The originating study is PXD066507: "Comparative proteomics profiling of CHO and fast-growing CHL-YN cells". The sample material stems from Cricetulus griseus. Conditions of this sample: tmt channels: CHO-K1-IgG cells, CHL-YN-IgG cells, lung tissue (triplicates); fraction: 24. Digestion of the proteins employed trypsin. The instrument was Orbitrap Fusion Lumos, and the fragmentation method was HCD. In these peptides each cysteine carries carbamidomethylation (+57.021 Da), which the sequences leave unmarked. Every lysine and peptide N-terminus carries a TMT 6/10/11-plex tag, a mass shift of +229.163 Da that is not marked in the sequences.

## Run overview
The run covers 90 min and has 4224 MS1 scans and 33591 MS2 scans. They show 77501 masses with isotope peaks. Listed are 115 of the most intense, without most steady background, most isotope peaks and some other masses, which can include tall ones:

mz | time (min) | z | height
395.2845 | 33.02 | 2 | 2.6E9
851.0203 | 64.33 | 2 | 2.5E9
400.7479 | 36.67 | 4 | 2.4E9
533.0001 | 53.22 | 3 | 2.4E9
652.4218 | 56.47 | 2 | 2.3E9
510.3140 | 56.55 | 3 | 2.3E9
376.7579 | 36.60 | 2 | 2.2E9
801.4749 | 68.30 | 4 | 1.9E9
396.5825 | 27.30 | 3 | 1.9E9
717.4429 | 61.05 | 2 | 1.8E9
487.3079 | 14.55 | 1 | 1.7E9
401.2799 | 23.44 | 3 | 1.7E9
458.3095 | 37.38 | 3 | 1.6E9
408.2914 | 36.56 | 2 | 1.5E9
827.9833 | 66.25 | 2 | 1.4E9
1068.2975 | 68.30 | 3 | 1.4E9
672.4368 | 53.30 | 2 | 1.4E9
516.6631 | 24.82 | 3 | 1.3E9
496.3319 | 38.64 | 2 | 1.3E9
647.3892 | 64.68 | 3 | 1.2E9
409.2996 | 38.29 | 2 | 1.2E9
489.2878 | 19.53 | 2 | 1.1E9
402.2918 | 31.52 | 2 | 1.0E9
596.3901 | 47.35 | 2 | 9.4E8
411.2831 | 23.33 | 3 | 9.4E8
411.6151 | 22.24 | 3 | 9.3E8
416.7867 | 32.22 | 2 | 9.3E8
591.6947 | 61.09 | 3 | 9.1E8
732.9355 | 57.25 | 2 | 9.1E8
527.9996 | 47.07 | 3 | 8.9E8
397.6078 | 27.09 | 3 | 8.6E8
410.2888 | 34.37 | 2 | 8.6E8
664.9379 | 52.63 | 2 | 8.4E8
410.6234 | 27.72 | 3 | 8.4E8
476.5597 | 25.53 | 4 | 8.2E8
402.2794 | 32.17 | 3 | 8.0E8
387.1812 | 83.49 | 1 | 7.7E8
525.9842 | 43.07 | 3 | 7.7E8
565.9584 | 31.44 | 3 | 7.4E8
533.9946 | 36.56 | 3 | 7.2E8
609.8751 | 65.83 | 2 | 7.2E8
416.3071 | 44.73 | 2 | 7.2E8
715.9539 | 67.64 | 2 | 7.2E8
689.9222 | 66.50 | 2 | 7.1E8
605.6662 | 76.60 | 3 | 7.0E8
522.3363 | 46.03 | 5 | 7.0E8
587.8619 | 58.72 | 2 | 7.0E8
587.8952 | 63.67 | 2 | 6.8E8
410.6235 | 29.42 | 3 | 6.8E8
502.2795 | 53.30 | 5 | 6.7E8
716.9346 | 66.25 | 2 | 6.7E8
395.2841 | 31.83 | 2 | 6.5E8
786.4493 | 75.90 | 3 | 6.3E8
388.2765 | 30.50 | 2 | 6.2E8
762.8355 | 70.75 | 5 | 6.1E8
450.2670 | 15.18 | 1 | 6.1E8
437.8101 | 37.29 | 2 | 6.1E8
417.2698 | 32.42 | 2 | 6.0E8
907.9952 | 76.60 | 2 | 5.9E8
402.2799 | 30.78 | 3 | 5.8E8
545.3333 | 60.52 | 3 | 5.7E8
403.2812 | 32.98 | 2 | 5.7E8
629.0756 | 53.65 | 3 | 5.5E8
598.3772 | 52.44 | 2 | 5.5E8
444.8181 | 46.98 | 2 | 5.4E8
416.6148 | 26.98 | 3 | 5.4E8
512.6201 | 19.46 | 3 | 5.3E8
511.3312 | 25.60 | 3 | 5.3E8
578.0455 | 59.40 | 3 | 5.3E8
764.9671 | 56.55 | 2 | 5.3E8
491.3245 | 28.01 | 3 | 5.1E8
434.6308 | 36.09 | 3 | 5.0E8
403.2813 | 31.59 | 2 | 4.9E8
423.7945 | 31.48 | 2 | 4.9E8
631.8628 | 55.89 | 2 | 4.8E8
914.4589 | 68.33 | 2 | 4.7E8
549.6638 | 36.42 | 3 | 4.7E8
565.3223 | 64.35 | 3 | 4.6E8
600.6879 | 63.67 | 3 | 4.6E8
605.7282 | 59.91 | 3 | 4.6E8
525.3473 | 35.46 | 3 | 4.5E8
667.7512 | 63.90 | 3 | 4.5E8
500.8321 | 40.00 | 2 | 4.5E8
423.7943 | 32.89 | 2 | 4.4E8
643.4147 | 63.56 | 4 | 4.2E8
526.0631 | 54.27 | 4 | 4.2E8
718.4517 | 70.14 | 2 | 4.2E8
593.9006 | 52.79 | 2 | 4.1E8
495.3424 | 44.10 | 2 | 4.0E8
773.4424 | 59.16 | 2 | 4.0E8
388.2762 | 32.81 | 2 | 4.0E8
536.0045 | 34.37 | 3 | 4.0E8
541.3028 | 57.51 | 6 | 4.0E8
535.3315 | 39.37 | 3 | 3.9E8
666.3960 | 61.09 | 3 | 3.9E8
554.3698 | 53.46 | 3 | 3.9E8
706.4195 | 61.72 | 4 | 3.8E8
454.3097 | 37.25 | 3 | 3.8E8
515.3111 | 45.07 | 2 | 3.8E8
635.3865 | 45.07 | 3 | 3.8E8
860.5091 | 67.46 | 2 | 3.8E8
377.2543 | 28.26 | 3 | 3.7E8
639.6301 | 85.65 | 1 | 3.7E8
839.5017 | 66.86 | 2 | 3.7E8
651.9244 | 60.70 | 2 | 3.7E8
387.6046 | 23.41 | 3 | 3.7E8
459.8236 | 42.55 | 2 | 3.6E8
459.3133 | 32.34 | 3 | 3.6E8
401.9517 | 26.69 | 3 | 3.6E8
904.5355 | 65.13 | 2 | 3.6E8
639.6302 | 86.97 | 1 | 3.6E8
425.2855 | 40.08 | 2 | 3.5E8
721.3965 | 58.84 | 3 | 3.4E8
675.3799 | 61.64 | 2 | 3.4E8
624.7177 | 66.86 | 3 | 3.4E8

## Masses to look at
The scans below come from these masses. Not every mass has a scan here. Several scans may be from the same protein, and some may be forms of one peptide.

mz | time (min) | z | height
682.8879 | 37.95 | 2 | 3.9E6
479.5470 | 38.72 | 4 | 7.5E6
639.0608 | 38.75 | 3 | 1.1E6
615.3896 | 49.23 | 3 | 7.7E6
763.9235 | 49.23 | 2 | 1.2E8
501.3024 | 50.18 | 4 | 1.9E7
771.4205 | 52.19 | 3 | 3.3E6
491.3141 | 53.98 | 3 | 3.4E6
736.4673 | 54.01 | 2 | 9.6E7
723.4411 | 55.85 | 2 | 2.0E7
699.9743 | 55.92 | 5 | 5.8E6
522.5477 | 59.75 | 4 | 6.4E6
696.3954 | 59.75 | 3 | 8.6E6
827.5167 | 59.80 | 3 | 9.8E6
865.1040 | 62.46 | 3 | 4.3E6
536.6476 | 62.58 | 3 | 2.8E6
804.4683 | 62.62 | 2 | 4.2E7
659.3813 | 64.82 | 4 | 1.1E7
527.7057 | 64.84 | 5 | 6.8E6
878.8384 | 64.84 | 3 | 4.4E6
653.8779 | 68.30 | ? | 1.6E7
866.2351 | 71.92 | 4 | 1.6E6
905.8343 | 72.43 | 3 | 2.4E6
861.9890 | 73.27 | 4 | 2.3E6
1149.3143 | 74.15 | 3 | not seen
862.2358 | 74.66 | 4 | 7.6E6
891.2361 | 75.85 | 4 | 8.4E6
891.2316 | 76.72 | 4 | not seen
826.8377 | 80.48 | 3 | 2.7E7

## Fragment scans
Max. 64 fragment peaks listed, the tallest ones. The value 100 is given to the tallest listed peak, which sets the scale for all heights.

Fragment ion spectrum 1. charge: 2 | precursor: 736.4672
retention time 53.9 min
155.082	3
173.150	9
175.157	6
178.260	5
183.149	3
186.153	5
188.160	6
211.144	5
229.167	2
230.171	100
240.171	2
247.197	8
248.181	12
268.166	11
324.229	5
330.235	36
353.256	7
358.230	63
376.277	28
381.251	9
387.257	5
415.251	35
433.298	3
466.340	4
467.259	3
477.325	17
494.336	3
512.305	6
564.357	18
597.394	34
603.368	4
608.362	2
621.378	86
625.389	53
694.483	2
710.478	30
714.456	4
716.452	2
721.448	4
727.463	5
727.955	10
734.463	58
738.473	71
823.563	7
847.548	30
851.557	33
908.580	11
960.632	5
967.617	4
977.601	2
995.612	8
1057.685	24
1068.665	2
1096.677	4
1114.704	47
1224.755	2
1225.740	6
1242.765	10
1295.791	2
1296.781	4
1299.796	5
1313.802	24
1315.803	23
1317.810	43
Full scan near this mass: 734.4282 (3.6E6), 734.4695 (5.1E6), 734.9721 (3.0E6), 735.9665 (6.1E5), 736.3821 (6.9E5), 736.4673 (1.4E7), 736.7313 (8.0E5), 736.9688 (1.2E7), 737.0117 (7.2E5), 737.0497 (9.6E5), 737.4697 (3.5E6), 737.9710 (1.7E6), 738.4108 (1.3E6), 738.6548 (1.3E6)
Fragment ions:
376.277 y1 +K
477.325 y2 +T
564.357 y3 +S
621.378 y4 +G
734.463 y5 +I
847.548 y6 +L
960.632 y7 +L
1057.685 y8 +P
1114.704 y9 +G
358.230 b1 +Q
415.251 b2 +G
512.305 b3 +P
625.389 b4 +L
738.473 b5 +L
851.557 b6 +I
908.580 b7 +G
995.612 b8 +S
603.368 y4-H2O
716.452 y5-H2O
608.362 b4-NH3
721.448 b5-NH3
977.601 b8-H2O
330.235 a1
387.257 a2
597.394 a4
710.478 a5
823.563 a6
967.617 a8
727.463 parent-H2O++
727.955 parent-NH3++
155.082 int(GP)
183.149 int(PL-CO)
211.144 int(PL)
268.166 int(GPL)
324.229 int(PLL)
381.251 int(GPLL)
494.336 int(PLLIG)
230.171 intact tag
Assignment: QGPLLIGSTK
Estimated probability: 99%
From: Fatty acid synthase (Fasn, G3GXD7)

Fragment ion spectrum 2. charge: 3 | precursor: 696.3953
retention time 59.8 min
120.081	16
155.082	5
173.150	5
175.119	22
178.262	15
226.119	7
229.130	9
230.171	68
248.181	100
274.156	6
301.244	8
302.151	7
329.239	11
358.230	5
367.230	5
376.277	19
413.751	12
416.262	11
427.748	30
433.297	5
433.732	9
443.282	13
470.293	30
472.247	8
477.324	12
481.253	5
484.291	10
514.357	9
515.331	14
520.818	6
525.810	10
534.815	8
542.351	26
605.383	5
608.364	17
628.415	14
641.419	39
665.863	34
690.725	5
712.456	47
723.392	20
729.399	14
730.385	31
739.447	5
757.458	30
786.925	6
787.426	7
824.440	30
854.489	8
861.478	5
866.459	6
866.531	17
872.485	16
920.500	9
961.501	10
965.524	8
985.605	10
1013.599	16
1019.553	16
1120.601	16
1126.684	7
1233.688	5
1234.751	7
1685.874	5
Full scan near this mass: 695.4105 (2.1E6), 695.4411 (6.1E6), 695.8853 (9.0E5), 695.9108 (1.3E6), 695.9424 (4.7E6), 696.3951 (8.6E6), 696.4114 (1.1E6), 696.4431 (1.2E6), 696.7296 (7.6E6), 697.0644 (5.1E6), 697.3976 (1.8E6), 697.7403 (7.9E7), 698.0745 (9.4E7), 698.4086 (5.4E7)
Fragment ions:
376.277 y1 +K
477.324 y2 +T
608.364 y3 +M
723.392 y4 +D
824.440 y5 +T
961.501 y6 +H
481.253 y6++
329.239 b1 +V
443.282 b2 +N
542.351 b3 +V
641.419 b4 +V
712.456 b5 +A
866.531 b7 +PG
1013.599 b8 +F
1126.684 b9 +I
472.247 y6-H2O++
301.244 a1
514.357 a3
985.605 a8
690.725 parent-NH3+++
226.119 int(APG)
302.151 int(PGF)
120.081 imm(F)
230.171 intact tag
Assignment: VNVVAPGFIHTDMTK
Estimated probability: 99%
From: 3-oxoacyl-[acyl-carrier-protein] reductase (Cbr4, G3H3B9)

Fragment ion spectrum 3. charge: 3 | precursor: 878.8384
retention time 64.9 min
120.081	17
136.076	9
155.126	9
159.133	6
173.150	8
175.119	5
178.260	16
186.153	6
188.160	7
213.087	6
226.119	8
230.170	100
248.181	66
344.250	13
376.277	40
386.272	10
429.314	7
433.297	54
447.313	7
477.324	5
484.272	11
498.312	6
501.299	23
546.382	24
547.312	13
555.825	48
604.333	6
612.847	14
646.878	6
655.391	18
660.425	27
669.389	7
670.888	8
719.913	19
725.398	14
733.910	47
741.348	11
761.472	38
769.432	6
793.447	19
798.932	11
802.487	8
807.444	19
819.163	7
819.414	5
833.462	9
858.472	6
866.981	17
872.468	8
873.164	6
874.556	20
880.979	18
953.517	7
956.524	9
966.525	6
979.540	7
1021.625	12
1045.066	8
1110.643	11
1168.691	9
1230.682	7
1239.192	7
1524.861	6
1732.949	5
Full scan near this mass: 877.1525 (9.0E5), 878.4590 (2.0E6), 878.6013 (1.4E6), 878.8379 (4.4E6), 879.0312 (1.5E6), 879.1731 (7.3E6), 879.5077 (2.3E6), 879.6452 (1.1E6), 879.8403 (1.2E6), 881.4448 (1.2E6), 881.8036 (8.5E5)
Fragment ions:
376.277 y1 +K
433.297 y2 +G
546.382 y3 +L
660.425 y4 +N
761.472 y5 +T
874.556 y6 +L
1021.625 y7 +F
1168.691 y8 +F
1524.861 y11 +NLE
386.272 b1 +R
501.299 b2 +D
498.312 b4++ +HK
1110.643 b5 +D
555.825 b5++
612.847 b6++ +N
669.389 b7++ +L
733.910 b8++ +E
807.444 b9++ +F
880.979 b10++ +F
1045.066 b13++ +LTN
484.272 b2-NH3
547.312 b5-NH3++
604.333 b6-NH3++
725.398 b8-NH3++
798.932 b9-NH3++
872.468 b10-NH3++
979.540 b12-NH3++
873.164 parent-NH3+++
120.081 imm(F)
230.170 intact tag
Assignment: RDHKDNLEFFLTNLGK
Estimated probability: 99%
From: Fatty acid synthase (Fasn, G3GXD7)

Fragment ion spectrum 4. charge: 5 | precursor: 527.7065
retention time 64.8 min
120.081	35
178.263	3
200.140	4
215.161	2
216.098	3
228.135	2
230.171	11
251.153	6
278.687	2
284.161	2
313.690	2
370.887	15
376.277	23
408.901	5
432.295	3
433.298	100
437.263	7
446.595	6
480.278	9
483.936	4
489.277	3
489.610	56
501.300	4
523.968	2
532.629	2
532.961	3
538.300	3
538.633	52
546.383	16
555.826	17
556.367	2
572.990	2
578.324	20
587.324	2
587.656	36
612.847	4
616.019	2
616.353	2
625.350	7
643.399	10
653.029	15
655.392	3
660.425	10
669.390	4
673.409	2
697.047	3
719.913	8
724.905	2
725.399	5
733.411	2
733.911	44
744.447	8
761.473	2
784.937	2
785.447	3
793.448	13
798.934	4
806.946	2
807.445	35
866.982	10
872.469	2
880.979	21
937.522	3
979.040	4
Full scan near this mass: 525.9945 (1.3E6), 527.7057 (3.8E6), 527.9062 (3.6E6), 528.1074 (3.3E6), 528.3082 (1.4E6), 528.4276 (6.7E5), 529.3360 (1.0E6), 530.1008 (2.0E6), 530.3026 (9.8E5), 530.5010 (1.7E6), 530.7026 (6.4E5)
The same neutral mass as scan 3, in a different charge state and at about the same time. Shared peaks include scan 3's b8++, b9++, b10++, y1, y2, y3, y4 and y5.
Fragment ions:
376.277 y1 +K
433.298 y2 +G
546.383 y3 +L
660.425 y4 +N
761.473 y5 +T
501.300 b2 +RD
251.153 b2++
555.826 b5++ +HKD
370.887 b5+++
612.847 b6++ +N
408.901 b6+++
669.390 b7++ +L
446.595 b7+++
733.911 b8++ +E
489.610 b8+++
807.445 b9++ +F
538.633 b9+++
880.979 b10++ +F
587.656 b10+++
937.522 b11++ +L
625.350 b11+++
697.047 b13+++ +TN
643.399 y4-NH3
744.447 y5-NH3
724.905 b8-H2O++
725.399 b8-NH3++
798.934 b9-NH3++
872.469 b10-NH3++
979.040 b12-H2O++
200.140 int(NL-CO)
216.098 int(TN)
228.135 int(NL)
120.081 imm(F)
230.171 intact tag
Assignment: RDHKDNLEFFLTNLGK
Estimated probability: 99%
From: Fatty acid synthase (Fasn, G3GXD7)

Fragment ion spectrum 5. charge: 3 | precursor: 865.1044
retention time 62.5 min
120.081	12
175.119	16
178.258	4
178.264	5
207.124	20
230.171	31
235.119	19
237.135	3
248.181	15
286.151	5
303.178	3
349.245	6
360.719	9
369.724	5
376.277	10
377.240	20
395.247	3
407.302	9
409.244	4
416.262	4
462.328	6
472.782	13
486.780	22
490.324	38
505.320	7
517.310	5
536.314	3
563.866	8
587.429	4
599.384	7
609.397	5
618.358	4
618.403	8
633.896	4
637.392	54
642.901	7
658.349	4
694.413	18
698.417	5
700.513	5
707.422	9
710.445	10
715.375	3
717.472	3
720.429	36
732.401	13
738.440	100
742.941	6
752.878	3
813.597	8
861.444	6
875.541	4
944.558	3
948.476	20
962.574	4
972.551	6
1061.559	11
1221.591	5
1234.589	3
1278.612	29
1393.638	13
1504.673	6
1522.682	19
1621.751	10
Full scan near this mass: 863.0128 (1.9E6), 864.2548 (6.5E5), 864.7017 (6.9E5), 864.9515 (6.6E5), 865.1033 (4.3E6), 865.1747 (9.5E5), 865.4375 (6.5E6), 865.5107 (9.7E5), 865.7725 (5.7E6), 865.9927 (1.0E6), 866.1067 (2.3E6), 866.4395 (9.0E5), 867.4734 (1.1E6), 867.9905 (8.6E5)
Fragment ions:
175.119 y1 +R
303.178 y2 +Q
416.262 y3 +L
517.310 y4 +T
618.358 y5 +T
732.401 y6 +N
861.444 y7 +E
948.476 y8 +S
1061.559 y9 +L
1221.591 y10 +C
1278.612 y11 +G
1393.638 y12 +D
1522.682 y13 +E
1621.751 y14 +V
377.240 b1 +F
490.324 b2 +I
637.392 b3 +F
738.440 b4 +T
972.551 b6 +PH
486.780 b6++
536.314 b7++ +V
658.349 b9++ +ED
286.151 y2-NH3
715.375 y6-NH3
1504.673 y13-H2O
720.429 b4-H2O
349.245 a1
462.328 a2
609.397 a3
710.445 a4
944.558 a6
207.124 int(PH-CO)
235.119 int(PH)
237.135 int(HV)
120.081 imm(F)
230.171 intact tag
Assignment: FIFTPHVEDGCLSENTTLQR
Estimated probability: 99%
From: Fatty acid synthase (Fasn, G3GXD7)

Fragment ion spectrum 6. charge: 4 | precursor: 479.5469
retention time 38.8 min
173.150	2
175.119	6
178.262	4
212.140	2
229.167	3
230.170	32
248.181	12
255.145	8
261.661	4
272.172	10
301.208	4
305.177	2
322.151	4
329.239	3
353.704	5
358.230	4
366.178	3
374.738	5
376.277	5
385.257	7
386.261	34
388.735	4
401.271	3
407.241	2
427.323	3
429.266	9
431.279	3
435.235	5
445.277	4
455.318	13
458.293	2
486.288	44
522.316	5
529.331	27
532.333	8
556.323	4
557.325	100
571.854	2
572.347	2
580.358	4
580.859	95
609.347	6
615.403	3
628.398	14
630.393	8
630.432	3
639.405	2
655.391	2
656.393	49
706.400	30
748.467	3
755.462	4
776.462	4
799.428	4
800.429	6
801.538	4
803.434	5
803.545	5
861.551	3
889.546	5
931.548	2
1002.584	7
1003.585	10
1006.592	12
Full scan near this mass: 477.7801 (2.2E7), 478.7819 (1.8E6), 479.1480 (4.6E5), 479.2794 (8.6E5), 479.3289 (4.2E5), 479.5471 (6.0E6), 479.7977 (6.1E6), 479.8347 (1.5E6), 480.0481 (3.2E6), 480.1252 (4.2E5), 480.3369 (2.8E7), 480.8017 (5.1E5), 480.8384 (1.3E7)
Fragment ions:
175.119 y1 +R
272.172 y2 +P
385.257 y3 +L
522.316 y4 +H
261.661 y4++
609.347 y5 +S
305.177 y5++
706.400 y6 +P
353.704 y6++
532.333 y7++ +K
580.859 y8++ +P
630.393 y9++ +V
301.208 b1 +A
358.230 b2 +G
429.266 b3 +A
486.288 b4 +G
557.325 b5 +A
656.393 b6 +V
755.462 b7 +V
255.145 y2-NH3
571.854 y8-H2O++
572.347 y8-NH3++
401.271 a3
458.293 a4
529.331 a5
628.398 a6
322.151 int(PSH)
427.323 int(PK-CO)
435.235 int(PSHL)
455.318 int(PK)
639.405 int(PKPS)
776.462 int(PKPSH)
889.546 int(PKPSHL)
230.170 intact tag
Assignment: AGAGAVVPKPSHLPR
Estimated probability: 99%
From: NADH dehydrogenase [ubiquinone] iron-sulfur protein 7, mitochondrial (H671_5g15035, A0A061HYL6)

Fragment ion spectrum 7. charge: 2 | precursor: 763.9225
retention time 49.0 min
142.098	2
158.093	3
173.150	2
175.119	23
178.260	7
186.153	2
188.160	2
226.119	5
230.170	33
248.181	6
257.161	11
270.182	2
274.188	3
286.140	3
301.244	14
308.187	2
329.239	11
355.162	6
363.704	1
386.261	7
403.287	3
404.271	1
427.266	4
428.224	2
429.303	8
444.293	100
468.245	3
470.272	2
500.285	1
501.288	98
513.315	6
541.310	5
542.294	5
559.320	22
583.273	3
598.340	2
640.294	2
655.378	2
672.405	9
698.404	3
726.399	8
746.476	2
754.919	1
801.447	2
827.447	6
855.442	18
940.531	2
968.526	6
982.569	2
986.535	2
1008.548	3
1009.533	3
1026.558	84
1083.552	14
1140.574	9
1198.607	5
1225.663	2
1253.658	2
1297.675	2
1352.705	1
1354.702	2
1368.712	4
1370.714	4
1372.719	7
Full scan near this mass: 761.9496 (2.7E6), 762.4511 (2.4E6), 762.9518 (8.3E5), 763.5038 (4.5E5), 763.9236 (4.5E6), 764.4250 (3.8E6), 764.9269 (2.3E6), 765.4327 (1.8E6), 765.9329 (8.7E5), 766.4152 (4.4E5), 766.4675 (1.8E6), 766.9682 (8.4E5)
Fragment ions:
175.119 y1 +R
274.188 y2 +V
444.293 y4 +GI
559.320 y5 +N(deam)
672.405 y6 +L
801.447 y7 +E
1026.558 y9 +PQ
1198.607 y11 +GD
329.239 b1 +V
386.261 b2 +G
501.288 b3 +D
598.340 b4 +P
726.399 b5 +Q
855.442 b6 +E
968.526 b7 +L
1083.552 b8 +N(deam)
1140.574 b9 +G
1253.658 b10 +I
158.093 y1-NH3
257.161 y2-NH3
427.266 y4-NH3
542.294 y5-NH3
655.378 y6-NH3
1008.548 y9-H2O
1009.533 y9-NH3
301.244 a1
698.404 a5
827.447 a6
940.531 a7
1225.663 a10
754.919 parent-H2O++
226.119 int(PQ)
270.182 int(GIV)
286.140 int(LN(deam)G)
355.162 int(PQE)
468.245 int(PQEL)
583.273 int(PQELN(deam))
640.294 int(PQELN(deam)G)
230.170 intact tag
Assignment: VGDPQELN(deam)GIVR
Estimated probability: 99%
From: Fatty acid synthase (Fasn, G3GXD7)

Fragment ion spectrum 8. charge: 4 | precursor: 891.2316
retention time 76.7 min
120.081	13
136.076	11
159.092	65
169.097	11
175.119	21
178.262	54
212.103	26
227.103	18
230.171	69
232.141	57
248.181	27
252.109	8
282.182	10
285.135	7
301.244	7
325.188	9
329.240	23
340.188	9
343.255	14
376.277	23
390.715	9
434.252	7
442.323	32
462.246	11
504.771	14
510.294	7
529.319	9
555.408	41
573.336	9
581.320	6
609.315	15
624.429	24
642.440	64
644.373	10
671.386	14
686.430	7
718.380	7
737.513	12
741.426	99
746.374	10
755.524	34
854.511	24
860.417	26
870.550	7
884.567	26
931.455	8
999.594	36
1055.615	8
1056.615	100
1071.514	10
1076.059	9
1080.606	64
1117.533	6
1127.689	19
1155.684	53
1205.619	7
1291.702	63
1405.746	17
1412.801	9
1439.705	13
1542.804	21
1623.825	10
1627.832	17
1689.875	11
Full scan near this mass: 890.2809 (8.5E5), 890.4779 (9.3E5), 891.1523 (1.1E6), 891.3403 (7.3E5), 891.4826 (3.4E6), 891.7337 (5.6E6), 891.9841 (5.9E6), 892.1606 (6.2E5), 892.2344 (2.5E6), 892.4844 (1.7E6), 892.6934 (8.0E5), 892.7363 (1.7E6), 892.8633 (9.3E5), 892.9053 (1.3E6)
Fragment ions:
175.119 y1 +R
232.141 y2 +G
573.336 y5 +LLD
644.373 y6 +A
741.426 y7 +P
854.511 y8 +I
1080.606 y10 +PE
1291.702 y12 +PN
1405.746 y13 +N
1542.804 y14 +H
1689.875 y15 +F
1076.059 y19++
329.240 b1 +V
442.323 b2 +L
555.408 b3 +L
642.440 b4 +S
755.524 b5 +L
884.567 b6 +E
624.429 b4-H2O
737.513 b5-H2O
301.244 a1
169.097 int(AP)
212.103 int(PN)
227.103 int(PE)
252.109 int(HN)
282.182 int(IPA)
285.135 int(HF)
325.188 int(PNL)
340.188 int(PEI)
462.246 int(PNLH)
510.294 int(PALLD)
609.315 int(PNLHF)
746.374 int(PNLHFH)
120.081 imm(F)
159.092 imm(W)
230.171 intact tag
Assignment: VLLSLENGVWAPNLHFHNPNPEIPALLDGR
Estimated probability: 99%
From: Fatty acid synthase (Fasn, G3GXD7)

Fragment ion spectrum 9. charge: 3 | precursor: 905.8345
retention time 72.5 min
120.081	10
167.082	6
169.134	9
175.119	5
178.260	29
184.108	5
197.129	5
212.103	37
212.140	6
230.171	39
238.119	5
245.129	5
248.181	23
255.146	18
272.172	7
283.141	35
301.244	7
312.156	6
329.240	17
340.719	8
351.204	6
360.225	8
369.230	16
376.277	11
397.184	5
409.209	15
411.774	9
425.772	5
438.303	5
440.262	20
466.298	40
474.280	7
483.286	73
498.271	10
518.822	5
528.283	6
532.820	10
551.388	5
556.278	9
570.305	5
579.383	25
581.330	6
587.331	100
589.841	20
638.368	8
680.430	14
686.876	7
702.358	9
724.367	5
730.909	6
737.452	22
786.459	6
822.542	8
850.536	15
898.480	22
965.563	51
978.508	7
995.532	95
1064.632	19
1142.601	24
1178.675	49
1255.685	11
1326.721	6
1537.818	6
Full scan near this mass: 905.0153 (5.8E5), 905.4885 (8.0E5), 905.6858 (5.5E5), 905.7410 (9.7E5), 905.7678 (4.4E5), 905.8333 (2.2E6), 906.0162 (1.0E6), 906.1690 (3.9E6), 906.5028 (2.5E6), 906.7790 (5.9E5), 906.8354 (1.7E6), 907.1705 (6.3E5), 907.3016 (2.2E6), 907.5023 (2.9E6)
Fragment ions:
175.119 y1 +R
272.172 y2 +P
440.262 y4 +PA
587.331 y5 +F
702.358 y6 +D
898.480 y8 +PV
995.532 y9 +P
498.271 y9++
1142.601 y10 +F
1255.685 y11 +L
1326.721 y12 +A
1537.818 y14 +PN
329.240 b1 +V
466.298 b2 +H
579.383 b3 +L
680.430 b4 +T
340.719 b4++
737.452 b5 +G
369.230 b5++
850.536 b6 +I
425.772 b6++
965.563 b7 +D
483.286 b7++
1064.632 b8 +V
532.820 b8++
1178.675 b9 +N
589.841 b9++
638.368 b10++ +P
730.909 b12++ +NA
255.146 y2-NH3
570.305 y5-NH3
978.508 y9-NH3
360.225 b5-H2O++
474.280 b7-H2O++
581.330 b9-NH3++
686.876 b11-NH3++
301.244 a1
438.303 a2
551.388 a3
822.542 a6
169.134 int(PV-CO)
184.108 int(NP-CO)
197.129 int(PV)
212.103 int(NP)
245.129 int(FP)
283.141 int(PNA)
312.156 int(PVD)
397.184 int(NPNA)
409.209 int(PPVD)
556.278 int(PPVDF)
120.081 imm(F)
230.171 intact tag
Assignment: VHLTGIDVNPNALFPPVDFPAPR
Estimated probability: 99%
From: Fatty acid synthase (Fasn, G3GXD7)

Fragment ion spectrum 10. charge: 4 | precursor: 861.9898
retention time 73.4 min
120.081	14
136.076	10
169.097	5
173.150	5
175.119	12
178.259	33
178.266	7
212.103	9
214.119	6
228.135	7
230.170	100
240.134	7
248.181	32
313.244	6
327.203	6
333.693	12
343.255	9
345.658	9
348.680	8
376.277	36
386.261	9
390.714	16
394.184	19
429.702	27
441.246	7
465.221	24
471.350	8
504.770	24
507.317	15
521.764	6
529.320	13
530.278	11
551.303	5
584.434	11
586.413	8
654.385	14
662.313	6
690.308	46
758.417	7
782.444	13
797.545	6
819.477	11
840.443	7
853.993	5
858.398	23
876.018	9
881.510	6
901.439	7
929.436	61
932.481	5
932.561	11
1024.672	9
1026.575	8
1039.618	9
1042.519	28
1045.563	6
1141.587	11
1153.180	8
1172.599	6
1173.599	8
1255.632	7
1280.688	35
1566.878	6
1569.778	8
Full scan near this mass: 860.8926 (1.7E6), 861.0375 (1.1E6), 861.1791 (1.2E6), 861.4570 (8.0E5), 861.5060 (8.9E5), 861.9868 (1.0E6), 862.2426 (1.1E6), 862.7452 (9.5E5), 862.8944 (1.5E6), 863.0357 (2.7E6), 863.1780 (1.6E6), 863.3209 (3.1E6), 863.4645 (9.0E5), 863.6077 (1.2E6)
Fragment ions:
376.277 y1 +K
507.317 y2 +M
654.385 y3 +F
782.444 y4 +Q
881.510 y5 +V
1280.688 y9
819.477 y10++ +K
876.018 y11++ +L
932.561 y12++ +L
530.278 b3 +NGE
690.308 b4 +C
858.398 b6 +PA
929.436 b7 +A
1042.519 b8 +L
1141.587 b9 +V
1255.632 b11 +GG
662.313 a4
901.439 a7
214.119 int(VGG)
228.135 int(GGI)
240.134 int(PAA)
327.203 int(INV)
584.434 int(LLK)
120.081 imm(F)
230.170 intact tag
Assignment: NGECPAALVGGINVLLKPNTSVQFMK
Estimated probability: 99%
From: Fatty acid synthase (Fasn, G3GXD7)

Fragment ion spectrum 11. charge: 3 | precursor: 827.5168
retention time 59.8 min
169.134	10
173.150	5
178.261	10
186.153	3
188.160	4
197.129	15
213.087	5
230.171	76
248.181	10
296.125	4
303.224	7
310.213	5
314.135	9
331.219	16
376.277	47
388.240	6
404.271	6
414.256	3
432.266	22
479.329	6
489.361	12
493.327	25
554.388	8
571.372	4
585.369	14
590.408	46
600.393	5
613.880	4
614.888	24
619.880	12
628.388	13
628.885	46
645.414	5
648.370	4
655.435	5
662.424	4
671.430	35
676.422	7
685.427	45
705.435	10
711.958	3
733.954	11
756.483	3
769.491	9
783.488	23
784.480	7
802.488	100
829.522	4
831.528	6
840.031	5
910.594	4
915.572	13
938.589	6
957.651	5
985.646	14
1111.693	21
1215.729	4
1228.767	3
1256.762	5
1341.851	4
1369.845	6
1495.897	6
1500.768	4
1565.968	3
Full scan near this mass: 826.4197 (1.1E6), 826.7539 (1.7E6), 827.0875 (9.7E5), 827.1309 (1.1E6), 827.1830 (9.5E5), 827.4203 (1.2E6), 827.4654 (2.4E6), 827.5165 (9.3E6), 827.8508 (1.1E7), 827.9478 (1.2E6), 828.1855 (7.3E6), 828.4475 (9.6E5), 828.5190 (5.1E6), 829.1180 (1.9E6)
Fragment ions:
376.277 y1 +K
489.361 y2 +I
590.408 y3 +T
705.435 y4 +D
802.488 y5 +P
915.572 y6 +I
1111.693 y8 +PV
1495.897 y12
331.219 b1 +T
432.266 b2 +T
628.388 b4 +PV
985.646 b5 +K
493.327 b5++
585.369 b7++ +PS
1256.762 b8 +S
628.885 b8++
1369.845 b9 +L
685.427 b9++
733.954 b10++ +P
1565.968 b11 +V
783.488 b11++
840.031 b12++ +I
784.480 y5-H2O
414.256 b2-H2O
619.880 b8-H2O++
676.422 b9-H2O++
303.224 a1
404.271 a2
600.393 a4
957.651 a5
1228.767 a8
1341.851 a9
169.134 int(PV-CO)
197.129 int(PV)
213.087 int(PD)
296.125 int(PDT-H2O)
310.213 int(LPV)
314.135 int(PDT)
554.388 int(PVK)
655.435 int(TPVK)
230.171 intact tag
Assignment: TTPVKPSSLPVIPDTIK
Estimated probability: 99%
From: E3 ubiquitin-protein ligase HUWE1 (Huwe1, A0A9J7GK51)

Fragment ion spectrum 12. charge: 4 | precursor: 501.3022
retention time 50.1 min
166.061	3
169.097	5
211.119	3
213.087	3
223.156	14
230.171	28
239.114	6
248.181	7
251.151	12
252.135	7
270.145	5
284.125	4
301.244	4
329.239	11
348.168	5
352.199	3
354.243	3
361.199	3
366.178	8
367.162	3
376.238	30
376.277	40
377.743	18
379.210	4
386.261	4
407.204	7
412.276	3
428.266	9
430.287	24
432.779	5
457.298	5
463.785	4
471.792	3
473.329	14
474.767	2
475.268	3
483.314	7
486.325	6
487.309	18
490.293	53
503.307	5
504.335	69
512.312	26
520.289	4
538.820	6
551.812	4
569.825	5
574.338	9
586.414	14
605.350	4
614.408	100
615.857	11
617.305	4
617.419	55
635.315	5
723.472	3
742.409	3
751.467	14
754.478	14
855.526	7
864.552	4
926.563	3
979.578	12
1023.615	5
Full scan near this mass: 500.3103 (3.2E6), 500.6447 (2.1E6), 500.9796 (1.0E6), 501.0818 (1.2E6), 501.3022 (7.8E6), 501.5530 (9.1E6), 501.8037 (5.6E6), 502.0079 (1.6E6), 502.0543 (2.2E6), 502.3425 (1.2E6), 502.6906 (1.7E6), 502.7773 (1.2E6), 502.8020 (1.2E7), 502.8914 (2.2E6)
Fragment ions:
376.277 y1 +K
504.335 y2 +Q
617.419 y3 +L
754.478 y4 +H
377.743 y4++
855.526 y5 +T
428.266 y5++
926.563 y6 +A
463.785 y6++
1023.615 y7 +P
512.312 y7++
569.825 y8++ +D
329.239 b1 +V
430.287 b2 +T
614.408 b4 +AI
751.467 b5 +H
376.238 b5++
864.552 b6 +I
432.779 b6++
979.578 b7 +D
490.293 b7++
538.820 b8++ +P
574.338 b9++ +A
486.325 y2-H2O
487.309 y2-NH3
503.307 y7-H2O++
412.276 b2-H2O
483.314 b3-H2O
615.857 b10-H2O++
301.244 a1
473.329 a3
586.414 a4
723.472 a5
169.097 int(PA)
211.119 int(TH-CO)
213.087 int(DP)
223.156 int(IH-CO)
239.114 int(TH)
251.151 int(IH)
252.135 int(PAT-H2O)
270.145 int(PAT)
284.125 int(DPA)
352.199 int(THL)
366.178 int(HID)
379.210 int(HLQ)
407.204 int(PATH)
520.289 int(PATHL)
230.171 intact tag
Assignment: VTAIHIDPATHLQK
Estimated probability: 99%
From: Fatty acid synthase (Fasn, G3GXD7)

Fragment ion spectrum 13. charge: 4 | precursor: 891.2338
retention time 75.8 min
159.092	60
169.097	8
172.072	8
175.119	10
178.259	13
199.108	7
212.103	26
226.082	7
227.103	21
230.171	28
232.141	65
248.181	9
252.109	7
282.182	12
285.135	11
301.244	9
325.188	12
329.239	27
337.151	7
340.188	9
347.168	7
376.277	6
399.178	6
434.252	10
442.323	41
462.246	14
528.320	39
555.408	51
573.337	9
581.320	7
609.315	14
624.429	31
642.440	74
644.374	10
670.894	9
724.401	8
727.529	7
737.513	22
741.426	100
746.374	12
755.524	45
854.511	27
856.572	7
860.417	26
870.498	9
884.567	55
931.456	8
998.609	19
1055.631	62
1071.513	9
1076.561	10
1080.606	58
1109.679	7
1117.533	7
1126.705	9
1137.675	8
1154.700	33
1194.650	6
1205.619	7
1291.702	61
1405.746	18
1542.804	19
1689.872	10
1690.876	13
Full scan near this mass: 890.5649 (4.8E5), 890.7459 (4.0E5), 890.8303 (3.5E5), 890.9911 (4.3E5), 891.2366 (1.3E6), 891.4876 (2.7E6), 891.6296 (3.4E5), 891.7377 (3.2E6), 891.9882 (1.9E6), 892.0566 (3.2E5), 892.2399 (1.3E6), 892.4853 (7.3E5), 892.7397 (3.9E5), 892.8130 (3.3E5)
The same precursor as scan 8. Recurring here: that scan's y6, y7, y8, y10, y12, y13, y14 and y15.
Fragment ions:
175.119 y1 +R
232.141 y2 +G
347.168 y3 +D
573.337 y5 +LL
644.374 y6 +A
741.426 y7 +P
854.511 y8 +I
1080.606 y10 +PE
1194.650 y11 +N
1291.702 y12 +P
1405.746 y13 +N
1542.804 y14 +H
1689.872 y15 +F
329.239 b1 +V
442.323 b2 +L
555.408 b3 +L
642.440 b4 +S
755.524 b5 +L
884.567 b6 +E
998.609 b7 +N
1055.631 b8 +G
1154.700 b9 +V
724.401 y7-NH3
624.429 b4-H2O
737.513 b5-H2O
1137.675 b9-NH3
301.244 a1
727.529 a5
856.572 a6
1126.705 a9
169.097 int(AP)
172.072 int(NG)
199.108 int(PE-CO)
212.103 int(PN)
227.103 int(PE)
252.109 int(HN)
282.182 int(IPA)
285.135 int(HF)
325.188 int(PNL)
340.188 int(PEI)
399.178 int(FHN)
462.246 int(PNLH)
609.315 int(PNLHF)
746.374 int(PNLHFH)
159.092 imm(W)
230.171 intact tag
1690.876 y15 isotope
Assignment: VLLSLENGVWAPNLHFHNPNPEIPALLDGR
Estimated probability: 99%
From: Fatty acid synthase (Fasn, G3GXD7)

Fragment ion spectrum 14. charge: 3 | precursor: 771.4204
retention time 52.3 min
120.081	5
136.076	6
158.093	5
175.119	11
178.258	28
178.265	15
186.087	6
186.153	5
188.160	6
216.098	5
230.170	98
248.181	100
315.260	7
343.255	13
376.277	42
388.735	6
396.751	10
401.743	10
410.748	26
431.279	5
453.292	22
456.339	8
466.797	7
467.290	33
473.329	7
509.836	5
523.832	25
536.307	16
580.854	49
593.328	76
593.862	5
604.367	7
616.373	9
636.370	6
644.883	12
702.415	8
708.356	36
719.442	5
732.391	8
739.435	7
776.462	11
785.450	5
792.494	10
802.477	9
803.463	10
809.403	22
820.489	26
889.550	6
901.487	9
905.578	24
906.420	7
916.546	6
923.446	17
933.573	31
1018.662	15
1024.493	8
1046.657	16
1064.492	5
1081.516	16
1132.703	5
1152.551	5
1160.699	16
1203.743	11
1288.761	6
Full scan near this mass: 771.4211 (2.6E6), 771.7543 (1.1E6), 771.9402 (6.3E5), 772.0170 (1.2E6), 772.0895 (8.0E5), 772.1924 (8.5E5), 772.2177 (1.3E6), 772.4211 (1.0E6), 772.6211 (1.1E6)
Fragment ions:
376.277 y1 +K
536.307 y2 +C
593.328 y3 +G
708.356 y4 +D
809.403 y5 +T
923.446 y6 +N
1024.493 y7 +T
1081.516 y8 +G
1152.551 y9 +A
719.442 b4
820.489 b5 +T
410.748 b5++
933.573 b6 +I
467.290 b6++
1046.657 b7 +L
523.832 b7++
1160.699 b8 +N
580.854 b8++
616.373 b9++ +A
1288.761 b10 +G
644.883 b10++
906.420 y6-NH3
1064.492 y8-NH3
702.415 b4-NH3
802.477 b5-H2O
803.463 b5-NH3
401.743 b5-H2O++
916.546 b6-NH3
636.370 b10-NH3++
792.494 a5
905.578 a6
1018.662 a7
1132.703 a8
158.093 int(NA-CO)
186.087 int(NA)
216.098 int(TN)
136.076 imm(Y)
230.170 intact tag
Assignment: RVYATILNAGTNTDGCK
Estimated probability: 99%
From: Fatty acid synthase (Fasn, G3GXD7)

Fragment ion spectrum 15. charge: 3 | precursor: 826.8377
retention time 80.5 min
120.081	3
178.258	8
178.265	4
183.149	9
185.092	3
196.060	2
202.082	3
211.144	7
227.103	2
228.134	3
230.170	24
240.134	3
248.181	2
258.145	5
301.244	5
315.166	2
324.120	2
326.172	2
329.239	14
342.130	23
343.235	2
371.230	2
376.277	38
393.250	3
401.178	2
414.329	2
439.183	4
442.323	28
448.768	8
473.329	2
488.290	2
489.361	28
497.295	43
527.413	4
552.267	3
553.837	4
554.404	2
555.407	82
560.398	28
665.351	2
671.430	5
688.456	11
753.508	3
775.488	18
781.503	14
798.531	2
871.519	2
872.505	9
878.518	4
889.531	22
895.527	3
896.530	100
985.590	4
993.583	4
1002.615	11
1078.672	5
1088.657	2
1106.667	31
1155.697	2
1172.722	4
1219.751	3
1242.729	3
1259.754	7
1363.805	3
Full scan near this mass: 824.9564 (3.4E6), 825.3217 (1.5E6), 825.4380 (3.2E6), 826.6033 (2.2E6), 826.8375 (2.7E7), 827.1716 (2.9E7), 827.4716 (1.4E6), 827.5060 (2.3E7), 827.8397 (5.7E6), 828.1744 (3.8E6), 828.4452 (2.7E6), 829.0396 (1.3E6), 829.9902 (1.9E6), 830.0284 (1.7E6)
Fragment ions:
376.277 y1 +K
489.361 y2 +L
560.398 y3 +A
688.456 y4 +Q
775.488 y5 +S
889.531 y6 +N
1002.615 y7 +L
1172.722 y9 +GL
1259.754 y10 +S
329.239 b1 +V
442.323 b2 +L
555.407 b3 +L
781.503 b5 +PE
896.530 b6 +D
993.583 b7 +P
1106.667 b8 +L
1219.751 b9 +I
1363.805 b11 +SG
671.430 y4-NH3
871.519 y6-H2O
872.505 y6-NH3
985.590 y7-NH3
1155.697 y9-NH3
1242.729 y10-NH3
878.518 b6-H2O
1088.657 b8-H2O
301.244 a1
414.329 a2
527.413 a3
753.508 a5
1078.672 a8
183.149 int(LP-CO)
202.082 int(NS)
211.144 int(LP)
227.103 int(PE)
228.134 int(LN)
240.134 int(ISG-H2O)
258.145 int(ISG)
315.166 int(LNS)
324.120 int(PED-H2O)
326.172 int(DPL)
342.130 int(PED)
371.230 int(LISG)
401.178 int(NSQA)
439.183 int(PEDP)
552.267 int(PEDPL)
665.351 int(PEDPLI)
230.170 intact tag
Assignment: VLLPEDPLISGLLNSQALK
Estimated probability: 99%
From: Fatty acid synthase (Fasn, G3GXD7)

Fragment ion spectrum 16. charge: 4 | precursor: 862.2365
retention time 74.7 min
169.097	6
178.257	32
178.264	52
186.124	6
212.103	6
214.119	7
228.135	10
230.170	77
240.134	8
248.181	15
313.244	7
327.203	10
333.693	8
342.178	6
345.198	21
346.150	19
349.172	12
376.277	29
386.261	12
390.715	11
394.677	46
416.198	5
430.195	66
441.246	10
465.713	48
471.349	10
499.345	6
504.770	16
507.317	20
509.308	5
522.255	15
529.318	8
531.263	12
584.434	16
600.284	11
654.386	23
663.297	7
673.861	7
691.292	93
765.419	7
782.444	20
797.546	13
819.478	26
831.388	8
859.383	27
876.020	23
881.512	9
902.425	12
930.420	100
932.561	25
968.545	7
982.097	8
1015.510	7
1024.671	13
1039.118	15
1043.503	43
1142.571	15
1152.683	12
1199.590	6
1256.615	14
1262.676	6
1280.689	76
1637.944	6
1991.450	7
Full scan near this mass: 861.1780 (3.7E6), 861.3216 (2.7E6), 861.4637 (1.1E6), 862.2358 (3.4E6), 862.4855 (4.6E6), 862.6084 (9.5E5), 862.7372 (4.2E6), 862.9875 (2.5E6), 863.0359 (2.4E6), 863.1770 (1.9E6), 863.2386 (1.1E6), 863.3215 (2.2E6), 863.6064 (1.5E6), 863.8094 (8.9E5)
Relative to scan 10, the neutral mass is about 0.99 Da heavier. The peaks in common include scan 10's y2, y3, y4, y5, y9, y10++, y11++ and y12++. Moved by the same mass: scan 10's b3 to 531.263, b4 to 691.292, b6 to 859.383, b7 to 930.420, b8 to 1043.503.
Fragment ions:
376.277 y1 +K
507.317 y2 +M
654.386 y3 +F
782.444 y4 +Q
881.512 y5 +V
968.545 y6 +S
1280.689 y9 +PNT
1637.944 y10 +K
819.478 y10++
876.020 y11++ +L
932.561 y12++ +L
982.097 y13++ +V
1039.118 y14++ +N
1152.683 y17++ +GGI
345.198 b1 +N(deam)
531.263 b3 +GE
691.292 b4 +C
859.383 b6 +PA
930.420 b7 +A
1043.503 b8 +L
1142.571 b9 +V
1199.590 b10 +G
1256.615 b11 +G
765.419 y4-NH3
1262.676 y9-H2O
663.297 a4
831.388 a6
902.425 a7
1015.510 a8
169.097 int(PA)
186.124 int(NV-CO)
212.103 int(PN)
214.119 int(NV)
228.135 int(IN)
240.134 int(PAA)
327.203 int(INV)
342.178 int(GGIN)
471.349 int(LK)
509.308 int(PAALVG)
584.434 int(LLK)
230.170 intact tag
Assignment: N(deam)GECPAALVGGINVLLKPNTSVQFMK
Estimated probability: 99%
From: Fatty acid synthase (Fasn, G3GXD7)

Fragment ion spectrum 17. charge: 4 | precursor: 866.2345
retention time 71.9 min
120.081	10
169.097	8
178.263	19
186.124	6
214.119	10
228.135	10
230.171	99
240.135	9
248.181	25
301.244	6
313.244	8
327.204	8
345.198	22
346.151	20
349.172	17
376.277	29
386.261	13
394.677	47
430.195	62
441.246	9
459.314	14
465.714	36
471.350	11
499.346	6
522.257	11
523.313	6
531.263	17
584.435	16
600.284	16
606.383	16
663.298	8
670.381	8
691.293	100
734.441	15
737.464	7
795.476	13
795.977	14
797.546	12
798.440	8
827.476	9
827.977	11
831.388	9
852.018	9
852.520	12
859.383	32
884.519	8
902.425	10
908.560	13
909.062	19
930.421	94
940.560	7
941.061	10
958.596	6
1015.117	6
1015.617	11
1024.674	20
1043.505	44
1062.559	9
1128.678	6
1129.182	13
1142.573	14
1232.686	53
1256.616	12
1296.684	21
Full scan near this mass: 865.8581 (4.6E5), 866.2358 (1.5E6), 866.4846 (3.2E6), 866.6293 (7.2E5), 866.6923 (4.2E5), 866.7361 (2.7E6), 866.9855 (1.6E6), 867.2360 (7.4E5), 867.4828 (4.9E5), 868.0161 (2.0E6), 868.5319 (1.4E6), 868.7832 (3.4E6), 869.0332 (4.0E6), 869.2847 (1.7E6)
Against scan 16, the neutral mass is about 15.99 Da heavier. Shared peaks include that scan's b3, b4, b6, b7, b8, b9, b11 and y1. Moved by the same mass, divided by the ion's charge: that scan's y2 to 523.313, y3 to 670.381, y4 to 798.440, y9 to 1296.684, y10++ to 827.476.
Fragment ions:
376.277 y1 +K
523.313 y2 +M(ox)
670.381 y3 +F
798.440 y4 +Q
1296.684 y9
827.476 y10++ +K
940.560 y12++ +LL
345.198 b1 +N(deam)
531.263 b3 +GE
691.293 b4 +C
859.383 b6 +PA
930.421 b7 +A
1043.505 b8 +L
1142.573 b9 +V
1256.616 b11 +GG
459.314 y2-CH4SO
606.383 y3-CH4SO
734.441 y4-CH4SO
1232.686 y9-CH4SO
795.476 y10-CH4SO++
908.560 y12-CH4SO++
663.298 a4
831.388 a6
902.425 a7
214.119 int(VGG)
228.135 int(GGI)
240.135 int(PAA)
327.204 int(INV)
584.435 int(LLK)
120.081 imm(F)
230.171 intact tag
795.977 y10-CH4SO++ isotope
827.977 y10++ isotope
909.062 y12-CH4SO++ isotope
941.061 y12++ isotope
Assignment: N(deam)GECPAALVGGINVLLKPNTSVQFM(ox)K
Estimated probability: 99%
From: Fatty acid synthase (Fasn, G3GXD7)

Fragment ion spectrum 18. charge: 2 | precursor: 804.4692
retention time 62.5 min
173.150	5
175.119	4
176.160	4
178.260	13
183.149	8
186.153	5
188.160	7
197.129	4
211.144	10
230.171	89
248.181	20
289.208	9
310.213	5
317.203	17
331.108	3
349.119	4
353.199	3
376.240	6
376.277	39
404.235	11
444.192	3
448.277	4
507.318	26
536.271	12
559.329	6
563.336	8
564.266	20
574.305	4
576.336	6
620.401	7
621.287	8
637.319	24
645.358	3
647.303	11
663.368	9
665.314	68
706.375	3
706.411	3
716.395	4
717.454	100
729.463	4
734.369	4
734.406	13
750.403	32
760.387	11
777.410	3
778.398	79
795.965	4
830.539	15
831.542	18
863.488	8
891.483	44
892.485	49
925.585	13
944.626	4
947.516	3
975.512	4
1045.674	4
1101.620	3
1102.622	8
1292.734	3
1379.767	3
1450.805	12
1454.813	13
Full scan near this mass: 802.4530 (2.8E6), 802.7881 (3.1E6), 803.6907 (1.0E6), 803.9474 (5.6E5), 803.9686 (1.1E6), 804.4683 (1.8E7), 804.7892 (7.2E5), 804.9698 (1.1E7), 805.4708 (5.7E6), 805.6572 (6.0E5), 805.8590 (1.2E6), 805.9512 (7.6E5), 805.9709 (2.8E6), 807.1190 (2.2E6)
Fragment ions:
376.277 y1 +K
507.318 y2 +M
620.401 y3 +L
717.454 y4 +P
830.539 y5 +I
317.203 b1 +S
404.235 b2 +S
564.266 b3 +C
665.314 b4 +T
778.398 b5 +I
891.483 b6 +I
1101.620 b8 +PL
647.303 b4-H2O
760.387 b5-H2O
289.208 a1
376.240 a2
536.271 a3
637.319 a4
750.403 a5
863.488 a6
183.149 int(IP-CO)
211.144 int(IP)
331.108 int(SCT-H2O)
349.119 int(SCT)
230.171 intact tag
892.485 b6 isotope
Assignment: SSCTIIPLMK
Estimated probability: 99%
From: Fatty acid synthase (Fasn, G3GXD7)

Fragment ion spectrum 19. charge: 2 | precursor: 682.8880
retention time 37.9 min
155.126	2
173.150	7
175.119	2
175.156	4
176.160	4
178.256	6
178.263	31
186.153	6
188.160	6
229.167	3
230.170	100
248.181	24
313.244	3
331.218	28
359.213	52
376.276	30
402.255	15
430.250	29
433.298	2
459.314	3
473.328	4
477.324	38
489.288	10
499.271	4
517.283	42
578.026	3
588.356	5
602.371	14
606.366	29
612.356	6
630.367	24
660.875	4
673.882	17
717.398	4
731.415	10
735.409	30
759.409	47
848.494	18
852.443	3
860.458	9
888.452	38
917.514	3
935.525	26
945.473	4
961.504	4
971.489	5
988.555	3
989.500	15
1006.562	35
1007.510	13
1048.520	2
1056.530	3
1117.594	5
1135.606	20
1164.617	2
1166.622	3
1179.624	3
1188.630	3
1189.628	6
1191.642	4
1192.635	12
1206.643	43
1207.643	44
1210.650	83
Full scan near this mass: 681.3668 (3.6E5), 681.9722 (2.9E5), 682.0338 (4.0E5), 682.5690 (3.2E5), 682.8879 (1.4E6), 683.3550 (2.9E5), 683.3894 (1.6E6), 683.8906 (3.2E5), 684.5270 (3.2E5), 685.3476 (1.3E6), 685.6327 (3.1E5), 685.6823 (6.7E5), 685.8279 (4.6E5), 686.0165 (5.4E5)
Fragment ions:
376.276 y1 +K
477.324 y2 +T
606.366 y3 +E
735.409 y4 +E
848.494 y5 +L
935.525 y6 +S
1006.562 y7 +A
359.213 b1 +E
430.250 b2 +A
517.283 b3 +S
630.367 b4 +L
759.409 b5 +E
888.452 b6 +E
989.500 b7 +T
459.314 y2-H2O
588.356 y3-H2O
717.398 y4-H2O
917.514 y6-H2O
988.555 y7-H2O
499.271 b3-H2O
612.356 b4-H2O
971.489 b7-H2O
331.218 a1
402.255 a2
489.288 a3
602.371 a4
731.415 a5
860.458 a6
961.504 a7
673.882 parent-H2O++
230.170 intact tag
Assignment: EASLEETK
Estimated probability: 99%
From: E3 ubiquitin-protein ligase HUWE1 (Huwe1, A0A9J7GK51)

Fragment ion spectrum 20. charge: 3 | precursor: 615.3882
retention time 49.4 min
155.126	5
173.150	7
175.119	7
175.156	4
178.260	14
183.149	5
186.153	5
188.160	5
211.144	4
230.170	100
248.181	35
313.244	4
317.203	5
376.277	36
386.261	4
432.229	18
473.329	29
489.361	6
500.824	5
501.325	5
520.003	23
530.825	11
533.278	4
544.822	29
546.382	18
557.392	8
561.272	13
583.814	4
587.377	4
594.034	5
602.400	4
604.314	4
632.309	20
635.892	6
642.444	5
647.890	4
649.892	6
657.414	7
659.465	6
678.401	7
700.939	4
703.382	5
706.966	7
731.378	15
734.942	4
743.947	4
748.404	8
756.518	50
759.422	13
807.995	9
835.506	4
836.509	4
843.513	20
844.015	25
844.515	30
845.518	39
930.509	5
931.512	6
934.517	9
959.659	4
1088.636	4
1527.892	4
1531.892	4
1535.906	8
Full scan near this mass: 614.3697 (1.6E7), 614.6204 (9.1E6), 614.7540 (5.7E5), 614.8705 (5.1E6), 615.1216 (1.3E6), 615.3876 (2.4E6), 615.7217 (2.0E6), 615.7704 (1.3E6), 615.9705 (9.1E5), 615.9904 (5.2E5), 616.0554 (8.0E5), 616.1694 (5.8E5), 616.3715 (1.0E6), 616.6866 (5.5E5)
Fragment ions:
376.277 y1 +K
489.361 y2 +I
546.382 y3 +G
659.465 y4 +L
756.518 y5 +P
557.392 y6++ +K
642.444 y8++ +AV
706.966 y9++ +E
317.203 b1 +S
432.229 b2 +D
561.272 b3 +E
632.309 b4 +A
731.378 b5 +V
1088.636 b6 +K
544.822 b6++
649.892 b8++ +PL
678.401 b9++ +G
734.942 b10++ +I
533.278 a3
604.314 a4
703.382 a5
657.414 int(EAVK)
230.170 intact tag
Assignment: SDEAVKPLGIK
Estimated probability: 99%
From: Fatty acid synthase (Fasn, G3GXD7)

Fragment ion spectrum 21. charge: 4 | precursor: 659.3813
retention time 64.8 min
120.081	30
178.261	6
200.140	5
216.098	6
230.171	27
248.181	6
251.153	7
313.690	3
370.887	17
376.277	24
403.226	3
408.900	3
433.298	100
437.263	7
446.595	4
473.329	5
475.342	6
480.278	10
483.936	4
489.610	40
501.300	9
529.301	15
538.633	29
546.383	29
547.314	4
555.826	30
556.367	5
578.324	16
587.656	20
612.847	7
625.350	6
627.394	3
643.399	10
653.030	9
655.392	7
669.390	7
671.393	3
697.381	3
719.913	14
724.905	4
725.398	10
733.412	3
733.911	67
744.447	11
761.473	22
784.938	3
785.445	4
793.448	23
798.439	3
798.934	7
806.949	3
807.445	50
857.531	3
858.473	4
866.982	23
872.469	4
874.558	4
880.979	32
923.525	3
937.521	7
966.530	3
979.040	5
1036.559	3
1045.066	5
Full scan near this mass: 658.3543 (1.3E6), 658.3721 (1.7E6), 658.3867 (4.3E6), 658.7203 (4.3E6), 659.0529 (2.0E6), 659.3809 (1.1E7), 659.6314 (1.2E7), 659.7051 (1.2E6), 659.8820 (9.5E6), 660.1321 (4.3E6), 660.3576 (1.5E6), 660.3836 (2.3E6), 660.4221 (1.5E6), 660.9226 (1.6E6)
Same neutral mass as scan 4, in a different charge state and at about the same time. Shared peaks include that scan's b10++, b10+++, b11++, b11+++, y1, y2, y3 and y5.
Fragment ions:
376.277 y1 +K
433.298 y2 +G
546.383 y3 +L
761.473 y5 +TN
874.558 y6 +L
501.300 b2 +RD
251.153 b2++
555.826 b5++ +HKD
370.887 b5+++
612.847 b6++ +N
408.900 b6+++
669.390 b7++ +L
446.595 b7+++
733.911 b8++ +E
489.610 b8+++
807.445 b9++ +F
538.633 b9+++
880.979 b10++ +F
587.656 b10+++
937.521 b11++ +L
625.350 b11+++
1045.066 b13++ +TN
643.399 y4-NH3
744.447 y5-NH3
857.531 y6-NH3
547.314 b5-NH3++
724.905 b8-H2O++
725.398 b8-NH3++
798.439 b9-H2O++
798.934 b9-NH3++
872.469 b10-NH3++
979.040 b12-H2O++
1036.559 b13-NH3++
216.098 int(TN)
120.081 imm(F)
230.171 intact tag
Assignment: RDHKDNLEFFLTNLGK
Estimated probability: 99%
From: Fatty acid synthase (Fasn, G3GXD7)

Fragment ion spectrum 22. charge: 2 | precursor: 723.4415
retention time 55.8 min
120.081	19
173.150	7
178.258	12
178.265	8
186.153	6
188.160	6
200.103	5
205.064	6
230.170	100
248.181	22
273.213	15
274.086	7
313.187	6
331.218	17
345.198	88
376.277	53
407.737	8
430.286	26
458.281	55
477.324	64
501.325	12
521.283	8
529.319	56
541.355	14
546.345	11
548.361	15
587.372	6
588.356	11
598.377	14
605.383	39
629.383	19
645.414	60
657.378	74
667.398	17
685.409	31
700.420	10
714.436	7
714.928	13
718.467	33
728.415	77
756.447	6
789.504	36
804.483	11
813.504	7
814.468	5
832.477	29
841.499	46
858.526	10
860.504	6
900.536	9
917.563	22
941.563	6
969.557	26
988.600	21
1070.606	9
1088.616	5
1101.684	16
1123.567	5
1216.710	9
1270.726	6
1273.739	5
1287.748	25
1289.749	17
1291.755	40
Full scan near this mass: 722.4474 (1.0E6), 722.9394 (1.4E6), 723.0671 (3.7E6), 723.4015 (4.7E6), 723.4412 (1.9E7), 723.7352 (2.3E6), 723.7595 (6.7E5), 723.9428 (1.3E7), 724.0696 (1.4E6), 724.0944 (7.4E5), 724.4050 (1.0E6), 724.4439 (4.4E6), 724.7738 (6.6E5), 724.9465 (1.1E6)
Fragment ions:
376.277 y1 +K
477.324 y2 +T
605.383 y3 +Q
718.467 y4 +L
789.504 y5 +A
917.563 y6 +Q
988.600 y7 +A
1101.684 y8 +L
345.198 b1 +D
458.281 b2 +L
529.319 b3 +A
657.378 b4 +Q
728.415 b5 +A
841.499 b6 +L
969.557 b7 +Q
1070.606 b8 +T
587.372 y3-H2O
588.356 y3-NH3
900.536 y6-NH3
430.286 a2
501.325 a3
629.383 a4
700.420 a5
813.504 a6
941.563 a7
714.436 parent-H2O++
714.928 parent-NH3++
200.103 int(AQ)
313.187 int(LAQ)
230.170 intact tag
Assignment: DLAQALQTK
Estimated probability: 99%
From: Fatty acid synthase (Fasn, G3GXD7)
Looks chimeric with: TPIGSFM(ox)GSLASQPATK/3 at m/z 723.07, with b3 541.355, y3 548.361, b4 598.377, y4 645.414, b5 685.409, b6 832.477, y6 860.504, b9 1123.567

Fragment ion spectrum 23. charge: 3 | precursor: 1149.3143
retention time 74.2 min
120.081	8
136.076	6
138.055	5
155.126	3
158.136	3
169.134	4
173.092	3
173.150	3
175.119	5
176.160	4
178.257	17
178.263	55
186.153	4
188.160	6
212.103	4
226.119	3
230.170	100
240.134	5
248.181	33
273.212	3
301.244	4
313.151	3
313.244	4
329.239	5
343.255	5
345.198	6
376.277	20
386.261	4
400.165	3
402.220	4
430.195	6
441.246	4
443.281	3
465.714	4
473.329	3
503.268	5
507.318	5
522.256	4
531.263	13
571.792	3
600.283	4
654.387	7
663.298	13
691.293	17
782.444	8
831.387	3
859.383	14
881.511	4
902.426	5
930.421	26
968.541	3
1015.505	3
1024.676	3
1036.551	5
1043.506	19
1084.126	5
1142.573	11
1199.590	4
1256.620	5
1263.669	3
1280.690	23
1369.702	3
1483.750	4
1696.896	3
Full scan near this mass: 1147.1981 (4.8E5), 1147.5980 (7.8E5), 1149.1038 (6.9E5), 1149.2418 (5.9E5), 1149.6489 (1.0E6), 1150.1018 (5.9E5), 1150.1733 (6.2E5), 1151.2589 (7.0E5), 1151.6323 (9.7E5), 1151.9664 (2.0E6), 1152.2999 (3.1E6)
The same neutral mass as scan 16, at another charge. The peaks in common include that scan's b11, y1, y2, y3, y4, y5, y6 and y9.
Fragment ions:
376.277 y1 +K
507.318 y2 +M
654.387 y3 +F
782.444 y4 +Q
881.511 y5 +V
968.541 y6 +S
1280.690 y9 +PNT
345.198 b1 +N(deam)
402.220 b2 +G
531.263 b3 +E
691.293 b4 +C
859.383 b6 +PA
930.421 b7 +A
1043.506 b8 +L
1142.573 b9 +V
1199.590 b10 +G
1256.620 b11 +G
1369.702 b12 +I
1483.750 b13 +N
1263.669 y9-NH3
503.268 a3
663.298 a4
831.387 a6
902.426 a7
1015.505 a8
240.134 int(PAA)
313.151 int(PNT)
400.165 int(CPAA)
120.081 imm(F)
230.170 intact tag
Assignment: N(deam)GECPAALVGGINVLLKPNTSVQFMK
Estimated probability: 99%
From: Fatty acid synthase (Fasn, G3GXD7)

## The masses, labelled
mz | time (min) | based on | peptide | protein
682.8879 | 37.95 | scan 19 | EASLEETK | Huwe1
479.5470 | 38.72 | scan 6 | AGAGAVVPKPSHLPR | NADH dehydrogenase [ubiquinone] iron-sulfur protein 7, mitochondrial (A0A061HYL6)
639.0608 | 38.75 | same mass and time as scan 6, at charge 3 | AGAGAVVPKPSHLPR | NADH dehydrogenase [ubiquinone] iron-sulfur protein 7, mitochondrial (A0A061HYL6)
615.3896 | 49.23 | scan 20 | SDEAVKPLGIK | Fasn
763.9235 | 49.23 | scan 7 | VGDPQELN(deam)GIVR | Fasn
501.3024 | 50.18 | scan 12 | VTAIHIDPATHLQK | Fasn
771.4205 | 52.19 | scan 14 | RVYATILNAGTNTDGCK | Fasn
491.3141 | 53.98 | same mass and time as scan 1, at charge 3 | QGPLLIGSTK | Fasn
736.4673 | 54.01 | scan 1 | QGPLLIGSTK | Fasn
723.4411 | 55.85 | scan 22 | DLAQALQTK | Fasn
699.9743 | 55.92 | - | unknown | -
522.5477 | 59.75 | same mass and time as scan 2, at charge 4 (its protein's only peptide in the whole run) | VNVVAPGFIHTDMTK | Cbr4 (rests on one peptide)
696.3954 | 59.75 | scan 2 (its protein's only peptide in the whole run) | VNVVAPGFIHTDMTK | Cbr4 (rests on one peptide)
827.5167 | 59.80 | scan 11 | TTPVKPSSLPVIPDTIK | Huwe1
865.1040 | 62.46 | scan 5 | FIFTPHVEDGCLSENTTLQR | Fasn
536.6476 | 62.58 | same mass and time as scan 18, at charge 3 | SSCTIIPLMK | Fasn
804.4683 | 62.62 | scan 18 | SSCTIIPLMK | Fasn
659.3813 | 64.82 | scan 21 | RDHKDNLEFFLTNLGK | Fasn
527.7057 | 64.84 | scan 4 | RDHKDNLEFFLTNLGK | Fasn
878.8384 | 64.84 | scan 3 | RDHKDNLEFFLTNLGK | Fasn
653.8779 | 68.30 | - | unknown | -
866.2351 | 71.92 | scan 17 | N(deam)GECPAALVGGINVLLKPNTSVQFM(ox)K | Fasn
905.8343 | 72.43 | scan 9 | VHLTGIDVNPNALFPPVDFPAPR | Fasn
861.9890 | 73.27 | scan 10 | NGECPAALVGGINVLLKPNTSVQFMK | Fasn
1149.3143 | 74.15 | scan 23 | N(deam)GECPAALVGGINVLLKPNTSVQFMK | Fasn
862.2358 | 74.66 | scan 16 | N(deam)GECPAALVGGINVLLKPNTSVQFMK | Fasn
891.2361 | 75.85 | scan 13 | VLLSLENGVWAPNLHFHNPNPEIPALLDGR | Fasn
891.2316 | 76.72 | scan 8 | VLLSLENGVWAPNLHFHNPNPEIPALLDGR | Fasn
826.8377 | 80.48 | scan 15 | VLLPEDPLISGLLNSQALK | Fasn

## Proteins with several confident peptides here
- Scans 1, 3, 4, 5, 7, 8, 9, 10, 12, 13, 14, 15, 16, 17, 18, 20, 21, 22 and 23: 13 peptides of Fatty acid synthase (Fasn, G3GXD7). These scans cover residues 177-202, 241-257, 299-310, 317-326, 344-373, 523-533, 777-825, 1053-1066, 1118-1137, 1144-1152 and 1202-1220 of its 2503 residues.
- Scans 11 and 19: 2 peptides of E3 ubiquitin-protein ligase HUWE1 (Huwe1, A0A9J7GK51). These scans cover residues 1802-1809 and 1995-2011 of its 4447 residues.